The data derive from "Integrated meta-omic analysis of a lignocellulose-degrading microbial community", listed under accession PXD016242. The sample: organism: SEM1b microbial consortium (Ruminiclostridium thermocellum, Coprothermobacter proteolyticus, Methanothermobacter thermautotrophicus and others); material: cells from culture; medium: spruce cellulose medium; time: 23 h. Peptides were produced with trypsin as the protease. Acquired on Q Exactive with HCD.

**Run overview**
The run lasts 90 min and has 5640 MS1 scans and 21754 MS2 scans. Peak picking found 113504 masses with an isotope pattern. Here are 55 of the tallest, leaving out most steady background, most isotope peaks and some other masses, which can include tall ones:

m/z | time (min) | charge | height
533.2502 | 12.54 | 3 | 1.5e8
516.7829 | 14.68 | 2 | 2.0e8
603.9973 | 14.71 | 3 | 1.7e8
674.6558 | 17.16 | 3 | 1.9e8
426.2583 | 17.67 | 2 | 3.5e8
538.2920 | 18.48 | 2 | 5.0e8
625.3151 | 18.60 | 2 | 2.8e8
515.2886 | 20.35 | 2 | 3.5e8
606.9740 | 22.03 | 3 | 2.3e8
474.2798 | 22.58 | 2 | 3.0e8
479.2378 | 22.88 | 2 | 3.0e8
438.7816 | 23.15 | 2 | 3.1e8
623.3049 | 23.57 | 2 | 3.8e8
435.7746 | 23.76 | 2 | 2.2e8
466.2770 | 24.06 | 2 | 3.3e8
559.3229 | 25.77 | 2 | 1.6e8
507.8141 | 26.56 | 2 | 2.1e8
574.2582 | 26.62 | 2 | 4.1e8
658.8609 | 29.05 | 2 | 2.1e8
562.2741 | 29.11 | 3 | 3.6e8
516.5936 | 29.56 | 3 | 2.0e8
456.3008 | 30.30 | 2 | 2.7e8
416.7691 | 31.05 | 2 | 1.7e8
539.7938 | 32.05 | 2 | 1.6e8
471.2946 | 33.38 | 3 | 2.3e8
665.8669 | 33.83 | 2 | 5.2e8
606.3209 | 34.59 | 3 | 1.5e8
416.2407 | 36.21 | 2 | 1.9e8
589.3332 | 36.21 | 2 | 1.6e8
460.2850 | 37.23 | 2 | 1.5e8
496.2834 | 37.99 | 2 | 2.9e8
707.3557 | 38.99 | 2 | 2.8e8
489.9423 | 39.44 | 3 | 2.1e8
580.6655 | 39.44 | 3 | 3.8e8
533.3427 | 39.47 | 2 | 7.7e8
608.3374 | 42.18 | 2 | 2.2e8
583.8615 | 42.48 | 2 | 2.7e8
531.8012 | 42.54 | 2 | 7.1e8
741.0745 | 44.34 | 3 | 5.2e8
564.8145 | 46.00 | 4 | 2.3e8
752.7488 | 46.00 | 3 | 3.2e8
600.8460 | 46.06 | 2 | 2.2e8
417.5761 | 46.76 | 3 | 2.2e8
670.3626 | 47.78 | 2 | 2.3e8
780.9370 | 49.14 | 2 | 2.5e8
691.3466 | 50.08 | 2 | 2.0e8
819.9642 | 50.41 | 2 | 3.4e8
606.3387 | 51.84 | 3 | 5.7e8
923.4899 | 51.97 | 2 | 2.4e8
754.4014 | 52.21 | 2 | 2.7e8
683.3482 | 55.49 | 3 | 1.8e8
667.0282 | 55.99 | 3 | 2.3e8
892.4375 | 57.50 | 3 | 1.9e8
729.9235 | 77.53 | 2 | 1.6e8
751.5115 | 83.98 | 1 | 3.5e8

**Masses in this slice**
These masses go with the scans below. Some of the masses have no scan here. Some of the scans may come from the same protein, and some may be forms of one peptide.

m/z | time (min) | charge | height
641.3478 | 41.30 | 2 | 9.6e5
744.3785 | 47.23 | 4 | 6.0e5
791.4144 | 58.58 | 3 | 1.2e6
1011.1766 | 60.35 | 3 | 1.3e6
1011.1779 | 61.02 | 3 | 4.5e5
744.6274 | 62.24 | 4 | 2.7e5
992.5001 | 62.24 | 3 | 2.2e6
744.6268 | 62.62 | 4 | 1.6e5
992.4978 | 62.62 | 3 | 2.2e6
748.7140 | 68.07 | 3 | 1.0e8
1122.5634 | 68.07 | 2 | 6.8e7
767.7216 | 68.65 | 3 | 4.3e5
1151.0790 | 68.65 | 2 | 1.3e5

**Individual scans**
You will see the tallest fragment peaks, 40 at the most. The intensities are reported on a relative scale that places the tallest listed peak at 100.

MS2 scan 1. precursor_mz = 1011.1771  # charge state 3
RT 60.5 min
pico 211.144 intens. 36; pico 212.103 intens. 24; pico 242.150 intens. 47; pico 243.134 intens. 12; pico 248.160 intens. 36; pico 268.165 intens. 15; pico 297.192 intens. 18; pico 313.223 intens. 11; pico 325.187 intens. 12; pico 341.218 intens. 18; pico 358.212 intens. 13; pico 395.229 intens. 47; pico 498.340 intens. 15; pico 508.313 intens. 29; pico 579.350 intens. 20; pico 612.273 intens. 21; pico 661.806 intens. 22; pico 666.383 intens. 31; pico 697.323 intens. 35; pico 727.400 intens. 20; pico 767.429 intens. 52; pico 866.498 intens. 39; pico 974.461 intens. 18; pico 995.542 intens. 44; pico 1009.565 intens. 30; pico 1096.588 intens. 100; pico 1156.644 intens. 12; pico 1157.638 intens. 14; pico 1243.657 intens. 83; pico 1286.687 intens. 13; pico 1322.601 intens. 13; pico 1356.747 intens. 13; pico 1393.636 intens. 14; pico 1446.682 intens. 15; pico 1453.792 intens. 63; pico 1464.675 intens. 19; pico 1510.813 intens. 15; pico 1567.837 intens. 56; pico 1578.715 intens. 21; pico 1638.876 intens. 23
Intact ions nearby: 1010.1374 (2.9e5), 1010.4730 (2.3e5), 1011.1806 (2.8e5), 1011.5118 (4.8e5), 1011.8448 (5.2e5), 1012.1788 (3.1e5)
Interpretation: AVAVM(+15.99)DK(+57.02)ADSFNAAGGPLFTEVTSALFTK (prob. 0.55); AVAVM(+15.99)D(+57.02)KADSFNAAGGPLFTEVTSALFTK (prob. 0.10); AVAVM(+15.99)DKAD(+57.02)SFNAAGGPLFTEVTSALFTK (prob. 0.10); other (prob. 0.25)
From: Pyruvate flavodoxin/ferredoxin oxidoreductase domain protein (Cthe_2392, A3DI15, Acetivibrio thermocellus), if the peptide is right
Ion assignments (first sequence):
pico 211.144 intens. 36 = internal PL; pico 212.103 intens. 24 = internal GGP; pico 242.150 intens. 47 = b3; pico 243.134 intens. 12 = n/a; pico 248.160 intens. 36 = y2; pico 268.165 intens. 15 = internal GPL; pico 297.192 intens. 18 = n/a; pico 313.223 intens. 11 = a4; pico 325.187 intens. 12 = internal GGPL; pico 341.218 intens. 18 = b4; pico 358.212 intens. 13 = internal PLF; pico 395.229 intens. 47 = y3; pico 498.340 intens. 15 = n/a; pico 508.313 intens. 29 = y4; pico 579.350 intens. 20 = y5; pico 612.273 intens. 21 = n/a; pico 661.806 intens. 22 = b12++; pico 666.383 intens. 31 = y6; pico 697.323 intens. 35 = b13++; pico 727.400 intens. 20 = y13++; pico 767.429 intens. 52 = y7; pico 866.498 intens. 39 = y8; pico 974.461 intens. 18 = b9; pico 995.542 intens. 44 = y9; pico 1009.565 intens. 30 = n/a; pico 1096.588 intens. 100 = y10; pico 1156.644 intens. 12 = n/a; pico 1157.638 intens. 14 = n/a; pico 1243.657 intens. 83 = y11; pico 1286.687 intens. 13 = n/a; pico 1322.601 intens. 13 = b12; pico 1356.747 intens. 13 = y12; pico 1393.636 intens. 14 = b13; pico 1446.682 intens. 15 = n/a; pico 1453.792 intens. 63 = y13; pico 1464.675 intens. 19 = b14; pico 1510.813 intens. 15 = y14; pico 1567.837 intens. 56 = y15; pico 1578.715 intens. 21 = b16; pico 1638.876 intens. 23 = y16

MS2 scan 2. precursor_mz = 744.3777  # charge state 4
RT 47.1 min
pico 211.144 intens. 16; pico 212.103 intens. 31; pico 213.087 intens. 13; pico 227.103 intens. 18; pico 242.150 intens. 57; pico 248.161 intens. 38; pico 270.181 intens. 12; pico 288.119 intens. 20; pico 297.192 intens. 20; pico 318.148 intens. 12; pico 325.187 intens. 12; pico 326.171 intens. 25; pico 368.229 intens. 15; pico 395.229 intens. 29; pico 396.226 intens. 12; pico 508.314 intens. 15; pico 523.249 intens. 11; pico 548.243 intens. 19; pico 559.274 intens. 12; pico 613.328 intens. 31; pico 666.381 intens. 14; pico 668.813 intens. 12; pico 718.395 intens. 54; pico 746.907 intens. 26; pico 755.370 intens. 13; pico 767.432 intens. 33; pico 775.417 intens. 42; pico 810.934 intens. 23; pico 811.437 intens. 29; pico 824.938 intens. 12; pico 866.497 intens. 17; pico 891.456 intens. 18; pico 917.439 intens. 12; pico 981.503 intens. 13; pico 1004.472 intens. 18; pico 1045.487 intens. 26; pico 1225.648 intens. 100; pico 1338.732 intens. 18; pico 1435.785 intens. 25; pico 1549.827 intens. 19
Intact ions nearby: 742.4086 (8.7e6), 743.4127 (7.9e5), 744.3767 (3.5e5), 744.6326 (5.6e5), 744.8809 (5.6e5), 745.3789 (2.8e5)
Interpretation: AVAVM(+15.99)DKADSFNAAGGPLFTEVTSALFTK (prob. 0.90)
From: Pyruvate flavodoxin/ferredoxin oxidoreductase domain protein (Cthe_2392, A3DI15, Acetivibrio thermocellus)
Ion assignments:
pico 211.144 intens. 16 = internal PL; pico 212.103 intens. 31 = internal GGP; pico 213.087 intens. 13 = n/a; pico 227.103 intens. 18 = n/a; pico 242.150 intens. 57 = b3; pico 248.161 intens. 38 = y2; pico 270.181 intens. 12 = internal VAV; pico 288.119 intens. 20 = n/a; pico 297.192 intens. 20 = n/a; pico 318.148 intens. 12 = internal AVM(+15.99); pico 325.187 intens. 12 = internal GGPL; pico 326.171 intens. 25 = n/a; pico 368.229 intens. 15 = n/a; pico 395.229 intens. 29 = y3; pico 396.226 intens. 12 = n/a; pico 508.314 intens. 15 = y4; pico 523.249 intens. 11 = n/a; pico 548.243 intens. 19 = n/a; pico 559.274 intens. 12 = n/a; pico 613.328 intens. 31 = y11-H2O++; pico 666.381 intens. 14 = y6; pico 668.813 intens. 12 = b13++; pico 718.395 intens. 54 = y13-H2O++; pico 746.907 intens. 26 = y14-H2O++; pico 755.370 intens. 13 = n/a; pico 767.432 intens. 33 = y7; pico 775.417 intens. 42 = y15-H2O++; pico 810.934 intens. 23 = y16-H2O++; pico 811.437 intens. 29 = y16-H2O++ M+1; pico 824.938 intens. 12 = n/a; pico 866.497 intens. 17 = y8; pico 891.456 intens. 18 = n/a; pico 917.439 intens. 12 = b9; pico 981.503 intens. 13 = n/a; pico 1004.472 intens. 18 = b10; pico 1045.487 intens. 26 = n/a; pico 1225.648 intens. 100 = y11-H2O; pico 1338.732 intens. 18 = y12-H2O; pico 1435.785 intens. 25 = y13-H2O; pico 1549.827 intens. 19 = y15-H2O

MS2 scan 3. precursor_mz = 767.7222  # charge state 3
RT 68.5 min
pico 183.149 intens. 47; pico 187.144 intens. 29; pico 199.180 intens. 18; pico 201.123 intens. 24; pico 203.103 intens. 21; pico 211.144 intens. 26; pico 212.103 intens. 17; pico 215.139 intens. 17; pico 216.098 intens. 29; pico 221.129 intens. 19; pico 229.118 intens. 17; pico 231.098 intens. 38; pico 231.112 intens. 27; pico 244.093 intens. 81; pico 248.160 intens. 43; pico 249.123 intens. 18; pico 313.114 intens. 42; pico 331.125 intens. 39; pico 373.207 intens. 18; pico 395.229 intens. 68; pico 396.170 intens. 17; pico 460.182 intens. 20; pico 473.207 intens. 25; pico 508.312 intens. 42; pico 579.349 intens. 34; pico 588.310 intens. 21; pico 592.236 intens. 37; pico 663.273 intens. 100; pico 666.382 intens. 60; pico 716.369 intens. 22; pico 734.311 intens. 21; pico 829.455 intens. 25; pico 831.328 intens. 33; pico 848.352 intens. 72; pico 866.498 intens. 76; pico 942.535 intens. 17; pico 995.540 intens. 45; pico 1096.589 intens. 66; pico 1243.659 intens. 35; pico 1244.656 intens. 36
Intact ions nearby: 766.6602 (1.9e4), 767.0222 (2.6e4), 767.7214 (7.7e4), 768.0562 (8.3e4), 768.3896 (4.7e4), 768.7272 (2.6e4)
Against scan 2, the neutral mass is about 673.34 Da lighter. Shared peaks include scan 2's y2, y3, y4, y6 and y8.
Interpretation: (+57.02)-ADSFNAAGGPLFTEVTSALFTK (prob. 0.75); other (prob. 0.25)
From: Pyruvate flavodoxin/ferredoxin oxidoreductase domain protein (Cthe_2392, A3DI15, Acetivibrio thermocellus), if the peptide is right
Ion assignments:
pico 183.149 intens. 47 = internal PL-CO; pico 187.144 intens. 29 = n/a; pico 199.180 intens. 18 = n/a; pico 201.123 intens. 24 = internal VT; pico 203.103 intens. 21 = internal TE-CO; pico 211.144 intens. 26 = internal PL; pico 212.103 intens. 17 = internal GGP; pico 215.139 intens. 17 = n/a; pico 216.098 intens. 29 = a2; pico 221.129 intens. 19 = internal FT-CO; pico 229.118 intens. 17 = internal EV; pico 231.098 intens. 38 = internal TE; pico 231.112 intens. 27 = internal FT-H2O; pico 244.093 intens. 81 = b2; pico 248.160 intens. 43 = y2; pico 249.123 intens. 18 = internal FT; pico 313.114 intens. 42 = b3-H2O; pico 331.125 intens. 39 = b3; pico 373.207 intens. 18 = internal TSAL; pico 395.229 intens. 68 = y3; pico 396.170 intens. 17 = n/a; pico 460.182 intens. 20 = b4-H2O; pico 473.207 intens. 25 = n/a; pico 508.312 intens. 42 = y4; pico 579.349 intens. 34 = y5; pico 588.310 intens. 21 = n/a; pico 592.236 intens. 37 = b5; pico 663.273 intens. 100 = b6; pico 666.382 intens. 60 = y6; pico 716.369 intens. 22 = n/a; pico 734.311 intens. 21 = b7; pico 829.455 intens. 25 = n/a; pico 831.328 intens. 33 = b9-NH3; pico 848.352 intens. 72 = b9; pico 866.498 intens. 76 = y8; pico 942.535 intens. 17 = n/a; pico 995.540 intens. 45 = y9; pico 1096.589 intens. 66 = y10; pico 1243.659 intens. 35 = y11; pico 1244.656 intens. 36 = y11 M+1

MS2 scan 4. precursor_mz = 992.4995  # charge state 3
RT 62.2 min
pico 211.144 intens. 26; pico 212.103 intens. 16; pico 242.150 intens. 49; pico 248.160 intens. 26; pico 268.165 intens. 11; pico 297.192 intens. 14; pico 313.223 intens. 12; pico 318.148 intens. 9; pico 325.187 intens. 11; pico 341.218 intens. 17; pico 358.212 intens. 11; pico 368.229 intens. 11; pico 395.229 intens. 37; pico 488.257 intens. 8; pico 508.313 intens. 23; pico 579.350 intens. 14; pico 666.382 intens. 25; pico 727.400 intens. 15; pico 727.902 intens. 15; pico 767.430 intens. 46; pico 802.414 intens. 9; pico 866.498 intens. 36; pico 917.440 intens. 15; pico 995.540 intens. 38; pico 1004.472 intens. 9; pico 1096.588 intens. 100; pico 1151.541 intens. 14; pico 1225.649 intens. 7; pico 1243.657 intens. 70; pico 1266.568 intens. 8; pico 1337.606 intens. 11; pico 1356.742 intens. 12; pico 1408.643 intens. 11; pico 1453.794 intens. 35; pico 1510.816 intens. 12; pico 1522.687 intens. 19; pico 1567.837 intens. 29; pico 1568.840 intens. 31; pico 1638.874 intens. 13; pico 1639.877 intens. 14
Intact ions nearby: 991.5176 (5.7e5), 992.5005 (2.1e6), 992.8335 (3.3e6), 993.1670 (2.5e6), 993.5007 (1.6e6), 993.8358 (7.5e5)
Against scan 2, the neutral mass is about 0.99 Da heavier. Shared peaks include scan 2's b9, b10, y2, y3, y4, y6, y7 and y8.
Interpretation: AVAVM(+15.99)DKADSFN(+0.98)AAGGPLFTEVTSALFTK (prob. 0.99)
From: Pyruvate flavodoxin/ferredoxin oxidoreductase domain protein (Cthe_2392, A3DI15, Acetivibrio thermocellus)
Ion assignments:
pico 211.144 intens. 26 = internal PL; pico 212.103 intens. 16 = internal GGP; pico 242.150 intens. 49 = b3; pico 248.160 intens. 26 = y2; pico 268.165 intens. 11 = internal GPL; pico 297.192 intens. 14 = n/a; pico 313.223 intens. 12 = a4; pico 318.148 intens. 9 = internal AVM(+15.99); pico 325.187 intens. 11 = internal GGPL; pico 341.218 intens. 17 = b4; pico 358.212 intens. 11 = internal PLF; pico 368.229 intens. 11 = n/a; pico 395.229 intens. 37 = y3; pico 488.257 intens. 8 = b5; pico 508.313 intens. 23 = y4; pico 579.350 intens. 14 = y5; pico 666.382 intens. 25 = y6; pico 727.400 intens. 15 = y13++; pico 727.902 intens. 15 = y13++ M+1; pico 767.430 intens. 46 = y7; pico 802.414 intens. 9 = b8; pico 866.498 intens. 36 = y8; pico 917.440 intens. 15 = b9; pico 995.540 intens. 38 = y9; pico 1004.472 intens. 9 = b10; pico 1096.588 intens. 100 = y10; pico 1151.541 intens. 14 = b11; pico 1225.649 intens. 7 = y11-H2O; pico 1243.657 intens. 70 = y11; pico 1266.568 intens. 8 = b12; pico 1337.606 intens. 11 = b13; pico 1356.742 intens. 12 = y12; pico 1408.643 intens. 11 = b14; pico 1453.794 intens. 35 = y13; pico 1510.816 intens. 12 = y14; pico 1522.687 intens. 19 = b16; pico 1567.837 intens. 29 = y15; pico 1568.840 intens. 31 = y15 M+1; pico 1638.874 intens. 13 = y16; pico 1639.877 intens. 14 = y16 M+1

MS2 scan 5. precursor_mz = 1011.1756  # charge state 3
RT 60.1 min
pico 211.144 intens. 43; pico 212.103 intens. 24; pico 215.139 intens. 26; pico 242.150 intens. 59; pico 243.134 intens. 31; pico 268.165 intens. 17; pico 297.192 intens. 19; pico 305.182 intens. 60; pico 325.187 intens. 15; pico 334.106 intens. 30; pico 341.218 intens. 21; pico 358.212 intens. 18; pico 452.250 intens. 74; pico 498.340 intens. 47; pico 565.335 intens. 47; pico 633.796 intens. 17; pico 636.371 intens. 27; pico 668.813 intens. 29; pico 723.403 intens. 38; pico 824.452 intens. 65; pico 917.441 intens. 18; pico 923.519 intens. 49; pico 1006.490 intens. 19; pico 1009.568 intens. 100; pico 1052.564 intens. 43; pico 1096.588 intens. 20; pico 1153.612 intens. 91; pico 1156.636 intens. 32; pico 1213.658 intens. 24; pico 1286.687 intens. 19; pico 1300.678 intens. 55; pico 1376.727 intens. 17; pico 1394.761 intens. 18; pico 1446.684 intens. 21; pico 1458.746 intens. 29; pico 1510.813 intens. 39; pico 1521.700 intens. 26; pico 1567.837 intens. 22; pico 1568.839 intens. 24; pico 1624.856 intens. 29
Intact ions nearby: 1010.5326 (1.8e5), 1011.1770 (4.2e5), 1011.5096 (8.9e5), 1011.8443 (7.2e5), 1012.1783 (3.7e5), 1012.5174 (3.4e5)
Interpretation: no peptide assigned

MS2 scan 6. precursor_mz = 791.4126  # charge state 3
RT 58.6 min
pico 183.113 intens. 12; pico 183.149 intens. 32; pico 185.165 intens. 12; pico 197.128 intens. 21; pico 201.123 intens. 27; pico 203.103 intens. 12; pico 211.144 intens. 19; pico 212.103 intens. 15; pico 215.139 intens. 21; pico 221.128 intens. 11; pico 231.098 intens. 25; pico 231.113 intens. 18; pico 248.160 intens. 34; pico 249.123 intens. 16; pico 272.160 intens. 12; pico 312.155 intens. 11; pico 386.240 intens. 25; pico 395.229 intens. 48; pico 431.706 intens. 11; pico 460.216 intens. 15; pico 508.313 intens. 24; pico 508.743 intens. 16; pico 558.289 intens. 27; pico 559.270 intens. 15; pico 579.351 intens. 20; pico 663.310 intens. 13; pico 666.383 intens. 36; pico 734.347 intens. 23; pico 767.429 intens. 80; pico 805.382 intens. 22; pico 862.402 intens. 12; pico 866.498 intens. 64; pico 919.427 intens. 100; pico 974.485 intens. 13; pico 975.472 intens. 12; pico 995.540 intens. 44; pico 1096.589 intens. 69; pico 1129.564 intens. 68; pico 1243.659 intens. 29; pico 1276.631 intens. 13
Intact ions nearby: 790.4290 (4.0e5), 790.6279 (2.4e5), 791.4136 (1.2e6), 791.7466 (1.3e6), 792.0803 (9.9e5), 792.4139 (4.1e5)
Against scan 2, the neutral mass is about 602.27 Da lighter. Recurring here: scan 2's y2, y3, y4, y6, y7 and y8.
Interpretation: KADSFNAAGGPLFTEVTSALFTK (prob. 0.99)
From: Pyruvate flavodoxin/ferredoxin oxidoreductase domain protein (Cthe_2392, A3DI15, Acetivibrio thermocellus)
Ion assignments:
pico 183.113 intens. 12 = b2-NH3; pico 183.149 intens. 32 = internal PL-CO; pico 185.165 intens. 12 = n/a; pico 197.128 intens. 21 = n/a; pico 201.123 intens. 27 = internal VT; pico 203.103 intens. 12 = internal TE-CO; pico 211.144 intens. 19 = internal PL; pico 212.103 intens. 15 = internal GGP; pico 215.139 intens. 21 = n/a; pico 221.128 intens. 11 = internal FT-CO; pico 231.098 intens. 25 = internal TE; pico 231.113 intens. 18 = internal FT-H2O; pico 248.160 intens. 34 = y2; pico 249.123 intens. 16 = internal FT; pico 272.160 intens. 12 = internal SAL; pico 312.155 intens. 11 = n/a; pico 386.240 intens. 25 = n/a; pico 395.229 intens. 48 = y3; pico 431.706 intens. 11 = b9++; pico 460.216 intens. 15 = b10++; pico 508.313 intens. 24 = y4; pico 508.743 intens. 16 = b11++; pico 558.289 intens. 27 = n/a; pico 559.270 intens. 15 = n/a; pico 579.351 intens. 20 = y5; pico 663.310 intens. 13 = b6; pico 666.383 intens. 36 = y6; pico 734.347 intens. 23 = b7; pico 767.429 intens. 80 = y7; pico 805.382 intens. 22 = b8; pico 862.402 intens. 12 = b9; pico 866.498 intens. 64 = y8; pico 919.427 intens. 100 = b10; pico 974.485 intens. 13 = n/a; pico 975.472 intens. 12 = n/a; pico 995.540 intens. 44 = y9; pico 1096.589 intens. 69 = y10; pico 1129.564 intens. 68 = b12; pico 1243.659 intens. 29 = y11; pico 1276.631 intens. 13 = b13

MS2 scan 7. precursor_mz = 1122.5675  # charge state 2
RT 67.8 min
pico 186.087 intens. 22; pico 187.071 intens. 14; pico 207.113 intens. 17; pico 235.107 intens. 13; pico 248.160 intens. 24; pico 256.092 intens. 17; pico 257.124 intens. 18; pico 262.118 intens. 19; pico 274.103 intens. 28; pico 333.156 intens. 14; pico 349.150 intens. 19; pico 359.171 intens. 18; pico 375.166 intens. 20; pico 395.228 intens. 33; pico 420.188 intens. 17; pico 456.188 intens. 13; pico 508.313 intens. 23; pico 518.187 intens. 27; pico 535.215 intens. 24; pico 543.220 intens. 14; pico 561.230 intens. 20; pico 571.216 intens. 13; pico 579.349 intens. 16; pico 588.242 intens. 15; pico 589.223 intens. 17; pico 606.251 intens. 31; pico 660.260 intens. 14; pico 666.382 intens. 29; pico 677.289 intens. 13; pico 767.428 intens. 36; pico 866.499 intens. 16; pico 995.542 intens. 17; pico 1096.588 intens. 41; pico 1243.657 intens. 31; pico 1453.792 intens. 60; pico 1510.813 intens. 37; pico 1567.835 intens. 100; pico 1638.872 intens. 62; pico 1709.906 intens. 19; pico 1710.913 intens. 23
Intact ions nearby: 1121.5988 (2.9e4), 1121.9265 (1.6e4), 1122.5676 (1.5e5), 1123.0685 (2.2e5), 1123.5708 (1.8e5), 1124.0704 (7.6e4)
Against scan 6, the neutral mass is about 128.10 Da lighter. Recurring here: scan 6's y4, y5, y6, y7, y8, y9, y10 and y11. Shifted by that mass: scan 6's b6 to 535.215 (b5 here), b7 to 606.251 (b6 here), b8 to 677.289 (b7 here).
Interpretation: ADSFNAAGGPLFTEVTSALFTK (prob. 0.99)
From: Pyruvate flavodoxin/ferredoxin oxidoreductase domain protein (Cthe_2392, A3DI15, Acetivibrio thermocellus)
Ion assignments:
pico 186.087 intens. 22 = internal NA; pico 187.071 intens. 14 = b2; pico 207.113 intens. 17 = internal SF-CO; pico 235.107 intens. 13 = internal SF; pico 248.160 intens. 24 = y2; pico 256.092 intens. 17 = b3-H2O; pico 257.124 intens. 18 = internal NAA; pico 262.118 intens. 19 = internal FN; pico 274.103 intens. 28 = b3; pico 333.156 intens. 14 = internal FNA; pico 349.150 intens. 19 = internal SFN; pico 359.171 intens. 18 = n/a; pico 375.166 intens. 20 = n/a; pico 395.228 intens. 33 = y3; pico 420.188 intens. 17 = internal SFNA; pico 456.188 intens. 13 = n/a; pico 508.313 intens. 23 = y4; pico 518.187 intens. 27 = b5-NH3; pico 535.215 intens. 24 = b5; pico 543.220 intens. 14 = n/a; pico 561.230 intens. 20 = n/a; pico 571.216 intens. 13 = n/a; pico 579.349 intens. 16 = y5; pico 588.242 intens. 15 = b6-H2O; pico 589.223 intens. 17 = b6-NH3; pico 606.251 intens. 31 = b6; pico 660.260 intens. 14 = b7-NH3; pico 666.382 intens. 29 = y6; pico 677.289 intens. 13 = b7; pico 767.428 intens. 36 = y7; pico 866.499 intens. 16 = y8; pico 995.542 intens. 17 = y9; pico 1096.588 intens. 41 = y10; pico 1243.657 intens. 31 = y11; pico 1453.792 intens. 60 = y13; pico 1510.813 intens. 37 = y14; pico 1567.835 intens. 100 = y15; pico 1638.872 intens. 62 = y16; pico 1709.906 intens. 19 = y17; pico 1710.913 intens. 23 = y17 M+1

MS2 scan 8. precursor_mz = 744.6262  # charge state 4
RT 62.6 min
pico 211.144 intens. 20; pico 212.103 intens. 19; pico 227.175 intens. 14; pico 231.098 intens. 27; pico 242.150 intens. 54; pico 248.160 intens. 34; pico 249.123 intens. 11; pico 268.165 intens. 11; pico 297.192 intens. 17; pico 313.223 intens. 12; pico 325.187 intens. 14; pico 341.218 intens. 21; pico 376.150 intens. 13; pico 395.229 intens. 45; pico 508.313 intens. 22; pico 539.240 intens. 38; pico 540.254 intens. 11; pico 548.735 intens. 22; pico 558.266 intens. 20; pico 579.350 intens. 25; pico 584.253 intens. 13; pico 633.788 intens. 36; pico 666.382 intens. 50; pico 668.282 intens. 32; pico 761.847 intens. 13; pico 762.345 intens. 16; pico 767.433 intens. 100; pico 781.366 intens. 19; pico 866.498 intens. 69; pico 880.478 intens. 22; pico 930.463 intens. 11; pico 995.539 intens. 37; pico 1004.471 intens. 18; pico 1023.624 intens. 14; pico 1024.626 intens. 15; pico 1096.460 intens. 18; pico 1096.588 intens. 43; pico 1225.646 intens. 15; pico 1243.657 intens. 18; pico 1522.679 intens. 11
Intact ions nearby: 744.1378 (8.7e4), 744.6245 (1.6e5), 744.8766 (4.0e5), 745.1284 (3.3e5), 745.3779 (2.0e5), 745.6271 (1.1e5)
Same neutral mass as scan 4, in a different charge state and at about the same time. The peaks in common include scan 4's y4, y5, y6, y7, y8, y9, y10 and y11.
Interpretation: AVAVM(+15.99)DKADSFN(+0.98)AAGGPLFTEVTSALFTK (prob. 0.95)
From: Pyruvate flavodoxin/ferredoxin oxidoreductase domain protein (Cthe_2392, A3DI15, Acetivibrio thermocellus)
Ion assignments:
pico 211.144 intens. 20 = internal PL; pico 212.103 intens. 19 = internal GGP; pico 227.175 intens. 14 = n/a; pico 231.098 intens. 27 = internal TE; pico 242.150 intens. 54 = b3; pico 248.160 intens. 34 = y2; pico 249.123 intens. 11 = internal FT; pico 268.165 intens. 11 = internal GPL; pico 297.192 intens. 17 = n/a; pico 313.223 intens. 12 = a4; pico 325.187 intens. 14 = internal GGPL; pico 341.218 intens. 21 = b4; pico 376.150 intens. 13 = n/a; pico 395.229 intens. 45 = y3; pico 508.313 intens. 22 = y4; pico 539.240 intens. 38 = n/a; pico 540.254 intens. 11 = n/a; pico 548.735 intens. 22 = n/a; pico 558.266 intens. 20 = n/a; pico 579.350 intens. 25 = y5; pico 584.253 intens. 13 = n/a; pico 633.788 intens. 36 = b12++; pico 666.382 intens. 50 = y6; pico 668.282 intens. 32 = n/a; pico 761.847 intens. 13 = b16++; pico 762.345 intens. 16 = b16++ M+1; pico 767.433 intens. 100 = y7; pico 781.366 intens. 19 = n/a; pico 866.498 intens. 69 = y8; pico 880.478 intens. 22 = n/a; pico 930.463 intens. 11 = n/a; pico 995.539 intens. 37 = y9; pico 1004.471 intens. 18 = b10; pico 1023.624 intens. 14 = n/a; pico 1024.626 intens. 15 = n/a; pico 1096.460 intens. 18 = n/a; pico 1096.588 intens. 43 = y10; pico 1225.646 intens. 15 = y11-H2O; pico 1243.657 intens. 18 = y11; pico 1522.679 intens. 11 = b16

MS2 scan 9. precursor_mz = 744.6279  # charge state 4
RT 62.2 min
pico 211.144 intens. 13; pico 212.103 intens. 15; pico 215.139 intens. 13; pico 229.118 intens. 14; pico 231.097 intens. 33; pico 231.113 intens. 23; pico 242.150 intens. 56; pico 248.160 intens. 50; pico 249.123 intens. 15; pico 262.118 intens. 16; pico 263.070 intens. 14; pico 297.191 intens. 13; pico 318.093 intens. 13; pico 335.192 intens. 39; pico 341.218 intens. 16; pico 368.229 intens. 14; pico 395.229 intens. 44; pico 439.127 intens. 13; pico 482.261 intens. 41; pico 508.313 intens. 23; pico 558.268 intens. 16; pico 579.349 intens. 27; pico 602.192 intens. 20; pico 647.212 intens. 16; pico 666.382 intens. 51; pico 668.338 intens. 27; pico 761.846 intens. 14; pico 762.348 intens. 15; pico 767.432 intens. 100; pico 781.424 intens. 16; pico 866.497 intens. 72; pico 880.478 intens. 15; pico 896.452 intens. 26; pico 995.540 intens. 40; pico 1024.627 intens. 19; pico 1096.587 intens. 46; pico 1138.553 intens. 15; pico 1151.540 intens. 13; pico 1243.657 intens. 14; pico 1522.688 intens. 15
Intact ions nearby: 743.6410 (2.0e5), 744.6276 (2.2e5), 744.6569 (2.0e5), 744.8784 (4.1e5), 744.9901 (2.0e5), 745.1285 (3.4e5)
Same neutral mass as scan 4, at another charge and at about the same time. Recurring here: that scan's y4, y5, y6, y7, y8, y9, y10 and y11.
Interpretation: AVAVM(+15.99)DKADSFN(+0.98)AAGGPLFTEVTSALFTK (prob. 0.80); AVAVM(+15.99)DKADSFNAAGGPLFTEVTSALFTK via the M+1 peak (prob. 0.05)
From: Pyruvate flavodoxin/ferredoxin oxidoreductase domain protein (Cthe_2392, A3DI15, Acetivibrio thermocellus)
Ion assignments (first sequence):
pico 211.144 intens. 13 = internal PL; pico 212.103 intens. 15 = internal GGP; pico 215.139 intens. 13 = n/a; pico 229.118 intens. 14 = internal EV; pico 231.097 intens. 33 = internal TE; pico 231.113 intens. 23 = internal FT-H2O; pico 242.150 intens. 56 = b3; pico 248.160 intens. 50 = y2; pico 249.123 intens. 15 = internal FT; pico 262.118 intens. 16 = n/a; pico 263.070 intens. 14 = internal M(+15.99)D; pico 297.191 intens. 13 = n/a; pico 318.093 intens. 13 = n/a; pico 335.192 intens. 39 = n/a; pico 341.218 intens. 16 = b4; pico 368.229 intens. 14 = n/a; pico 395.229 intens. 44 = y3; pico 439.127 intens. 13 = n/a; pico 482.261 intens. 41 = n/a; pico 508.313 intens. 23 = y4; pico 558.268 intens. 16 = n/a; pico 579.349 intens. 27 = y5; pico 602.192 intens. 20 = n/a; pico 647.212 intens. 16 = n/a; pico 666.382 intens. 51 = y6; pico 668.338 intens. 27 = n/a; pico 761.846 intens. 14 = b16++; pico 762.348 intens. 15 = b16++ M+1; pico 767.432 intens. 100 = y7; pico 781.424 intens. 16 = n/a; pico 866.497 intens. 72 = y8; pico 880.478 intens. 15 = n/a; pico 896.452 intens. 26 = n/a; pico 995.540 intens. 40 = y9; pico 1024.627 intens. 19 = n/a; pico 1096.587 intens. 46 = y10; pico 1138.553 intens. 15 = n/a; pico 1151.540 intens. 13 = b11; pico 1243.657 intens. 14 = y11; pico 1522.688 intens. 15 = b16

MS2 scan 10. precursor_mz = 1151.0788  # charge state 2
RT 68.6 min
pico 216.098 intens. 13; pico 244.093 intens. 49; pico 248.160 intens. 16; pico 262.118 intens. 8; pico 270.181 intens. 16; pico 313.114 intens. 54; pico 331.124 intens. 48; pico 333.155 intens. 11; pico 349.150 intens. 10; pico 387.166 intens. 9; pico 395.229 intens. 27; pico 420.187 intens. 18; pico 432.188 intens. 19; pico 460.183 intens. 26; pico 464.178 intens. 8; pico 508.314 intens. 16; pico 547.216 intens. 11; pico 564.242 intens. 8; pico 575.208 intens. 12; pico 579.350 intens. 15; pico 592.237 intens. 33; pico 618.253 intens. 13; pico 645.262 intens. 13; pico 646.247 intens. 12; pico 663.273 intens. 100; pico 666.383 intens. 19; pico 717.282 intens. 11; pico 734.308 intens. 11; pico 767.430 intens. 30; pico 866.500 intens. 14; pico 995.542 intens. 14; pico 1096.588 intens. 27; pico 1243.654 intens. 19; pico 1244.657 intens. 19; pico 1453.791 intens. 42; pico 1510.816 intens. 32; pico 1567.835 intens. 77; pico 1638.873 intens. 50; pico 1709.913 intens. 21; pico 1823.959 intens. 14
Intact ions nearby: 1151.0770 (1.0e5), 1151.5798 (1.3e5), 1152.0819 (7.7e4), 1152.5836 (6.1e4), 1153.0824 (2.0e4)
Interpretation: (+57.02)-ADSFNAAGGPLFTEVTSALFTK (prob. 0.45); AD(+57.02)SFNAAGGPLFTEVTSALFTK (prob. 0.20); other (prob. 0.35)
From: Pyruvate flavodoxin/ferredoxin oxidoreductase domain protein (Cthe_2392, A3DI15, Acetivibrio thermocellus), if the peptide is right
Ion assignments (first sequence):
pico 216.098 intens. 13 = a2; pico 244.093 intens. 49 = b2; pico 248.160 intens. 16 = y2; pico 262.118 intens. 8 = internal FN; pico 270.181 intens. 16 = n/a; pico 313.114 intens. 54 = b3-H2O; pico 331.124 intens. 48 = b3; pico 333.155 intens. 11 = internal FNA; pico 349.150 intens. 10 = internal SFN; pico 387.166 intens. 9 = n/a; pico 395.229 intens. 27 = y3; pico 420.187 intens. 18 = internal SFNA; pico 432.188 intens. 19 = n/a; pico 460.183 intens. 26 = b4-H2O; pico 464.178 intens. 8 = internal DSFN; pico 508.314 intens. 16 = y4; pico 547.216 intens. 11 = n/a; pico 564.242 intens. 8 = a5; pico 575.208 intens. 12 = b5-NH3; pico 579.350 intens. 15 = y5; pico 592.237 intens. 33 = b5; pico 618.253 intens. 13 = n/a; pico 645.262 intens. 13 = b6-H2O; pico 646.247 intens. 12 = b6-NH3; pico 663.273 intens. 100 = b6; pico 666.383 intens. 19 = y6; pico 717.282 intens. 11 = b7-NH3; pico 734.308 intens. 11 = b7; pico 767.430 intens. 30 = y7; pico 866.500 intens. 14 = y8; pico 995.542 intens. 14 = y9; pico 1096.588 intens. 27 = y10; pico 1243.654 intens. 19 = y11; pico 1244.657 intens. 19 = y11 M+1; pico 1453.791 intens. 42 = y13; pico 1510.816 intens. 32 = y14; pico 1567.835 intens. 77 = y15; pico 1638.873 intens. 50 = y16; pico 1709.913 intens. 21 = y17; pico 1823.959 intens. 14 = y18

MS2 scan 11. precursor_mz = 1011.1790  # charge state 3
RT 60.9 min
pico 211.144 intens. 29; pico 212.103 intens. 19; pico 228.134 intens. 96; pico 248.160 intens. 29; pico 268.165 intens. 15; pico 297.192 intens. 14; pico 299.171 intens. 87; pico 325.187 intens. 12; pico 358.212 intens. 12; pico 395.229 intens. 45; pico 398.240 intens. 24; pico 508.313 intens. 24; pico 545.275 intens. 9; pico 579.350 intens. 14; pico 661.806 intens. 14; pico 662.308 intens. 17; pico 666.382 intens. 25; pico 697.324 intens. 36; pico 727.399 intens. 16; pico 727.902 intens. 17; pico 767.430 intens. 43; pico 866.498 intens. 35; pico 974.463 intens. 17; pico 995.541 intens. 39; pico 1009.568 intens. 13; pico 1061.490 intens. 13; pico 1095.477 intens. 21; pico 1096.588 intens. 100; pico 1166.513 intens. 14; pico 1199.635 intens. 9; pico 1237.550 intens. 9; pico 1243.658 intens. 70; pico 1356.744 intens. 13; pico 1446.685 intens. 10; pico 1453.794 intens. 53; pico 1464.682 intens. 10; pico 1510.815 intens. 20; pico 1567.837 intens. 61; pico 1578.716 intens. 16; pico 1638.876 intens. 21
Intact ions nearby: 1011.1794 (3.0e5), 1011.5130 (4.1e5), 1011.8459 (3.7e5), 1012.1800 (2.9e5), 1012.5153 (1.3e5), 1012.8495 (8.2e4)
Relative to scan 2, this peptide measures about 57.03 Da heavier. Shared peaks include scan 2's y2, y3, y4, y6, y7 and y8. Moved by the same mass, divided by the ion's charge: that scan's b9 to 974.463, b10 to 1061.490, b13++ to 697.324.
Interpretation: (+57.02)-AVAVM(+15.99)DKADSFNAAGGPLFTEVTSALFTK (prob. 0.70); other (prob. 0.30)
From: Pyruvate flavodoxin/ferredoxin oxidoreductase domain protein (Cthe_2392, A3DI15, Acetivibrio thermocellus), if the peptide is right
Ion assignments:
pico 211.144 intens. 29 = internal PL; pico 212.103 intens. 19 = internal GGP; pico 228.134 intens. 96 = b2; pico 248.160 intens. 29 = y2; pico 268.165 intens. 15 = internal GPL; pico 297.192 intens. 14 = n/a; pico 299.171 intens. 87 = b3; pico 325.187 intens. 12 = internal GGPL; pico 358.212 intens. 12 = internal PLF; pico 395.229 intens. 45 = y3; pico 398.240 intens. 24 = b4; pico 508.313 intens. 24 = y4; pico 545.275 intens. 9 = b5; pico 579.350 intens. 14 = y5; pico 661.806 intens. 14 = b12++; pico 662.308 intens. 17 = b12++ M+1; pico 666.382 intens. 25 = y6; pico 697.324 intens. 36 = b13++; pico 727.399 intens. 16 = y13++; pico 727.902 intens. 17 = y13++ M+1; pico 767.430 intens. 43 = y7; pico 866.498 intens. 35 = y8; pico 974.463 intens. 17 = b9; pico 995.541 intens. 39 = y9; pico 1009.568 intens. 13 = n/a; pico 1061.490 intens. 13 = b10; pico 1095.477 intens. 21 = n/a; pico 1096.588 intens. 100 = y10; pico 1166.513 intens. 14 = n/a; pico 1199.635 intens. 9 = n/a; pico 1237.550 intens. 9 = n/a; pico 1243.658 intens. 70 = y11; pico 1356.744 intens. 13 = y12; pico 1446.685 intens. 10 = n/a; pico 1453.794 intens. 53 = y13; pico 1464.682 intens. 10 = b14; pico 1510.815 intens. 20 = y14; pico 1567.837 intens. 61 = y15; pico 1578.716 intens. 16 = b16; pico 1638.876 intens. 21 = y16

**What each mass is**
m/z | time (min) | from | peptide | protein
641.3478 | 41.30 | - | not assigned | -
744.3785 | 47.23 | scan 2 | AVAVM(+15.99)DKADSFNAAGGPLFTEVTSALFTK | Pyruvate flavodoxin/ferredoxin oxidoreductase domain protein (A3DI15)
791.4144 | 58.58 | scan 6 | KADSFNAAGGPLFTEVTSALFTK | Pyruvate flavodoxin/ferredoxin oxidoreductase domain protein (A3DI15)
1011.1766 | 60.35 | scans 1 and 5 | AVAVM(+15.99)DK(+57.02)ADSFNAAGGPLFTEVTSALFTK (uncertain) | Pyruvate flavodoxin/ferredoxin oxidoreductase domain protein (A3DI15), if the peptide is right
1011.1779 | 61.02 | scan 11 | (+57.02)-AVAVM(+15.99)DKADSFNAAGGPLFTEVTSALFTK (uncertain) | Pyruvate flavodoxin/ferredoxin oxidoreductase domain protein (A3DI15), if the peptide is right
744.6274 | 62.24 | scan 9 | AVAVM(+15.99)DKADSFN(+0.98)AAGGPLFTEVTSALFTK (uncertain) | Pyruvate flavodoxin/ferredoxin oxidoreductase domain protein (A3DI15)
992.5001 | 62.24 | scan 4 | AVAVM(+15.99)DKADSFN(+0.98)AAGGPLFTEVTSALFTK | Pyruvate flavodoxin/ferredoxin oxidoreductase domain protein (A3DI15)
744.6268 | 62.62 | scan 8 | AVAVM(+15.99)DKADSFN(+0.98)AAGGPLFTEVTSALFTK | Pyruvate flavodoxin/ferredoxin oxidoreductase domain protein (A3DI15)
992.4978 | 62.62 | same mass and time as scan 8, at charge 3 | AVAVM(+15.99)DKADSFN(+0.98)AAGGPLFTEVTSALFTK | Pyruvate flavodoxin/ferredoxin oxidoreductase domain protein (A3DI15)
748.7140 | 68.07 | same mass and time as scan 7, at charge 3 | ADSFNAAGGPLFTEVTSALFTK | Pyruvate flavodoxin/ferredoxin oxidoreductase domain protein (A3DI15)
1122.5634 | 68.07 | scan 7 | ADSFNAAGGPLFTEVTSALFTK | Pyruvate flavodoxin/ferredoxin oxidoreductase domain protein (A3DI15)
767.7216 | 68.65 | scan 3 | (+57.02)-ADSFNAAGGPLFTEVTSALFTK (uncertain) | Pyruvate flavodoxin/ferredoxin oxidoreductase domain protein (A3DI15), if the peptide is right
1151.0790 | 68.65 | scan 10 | (+57.02)-ADSFNAAGGPLFTEVTSALFTK (only a guess) | Pyruvate flavodoxin/ferredoxin oxidoreductase domain protein (A3DI15), if the peptide is right

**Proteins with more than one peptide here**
- Scans 2, 4, 6, 7, 8 and 9: 3 peptides of Pyruvate flavodoxin/ferredoxin oxidoreductase domain protein (Cthe_2392, A3DI15, Acetivibrio thermocellus). These scans cover residues 315-343 of its 394 residues. Scans 1, 3, 10 and 11 may belong here too.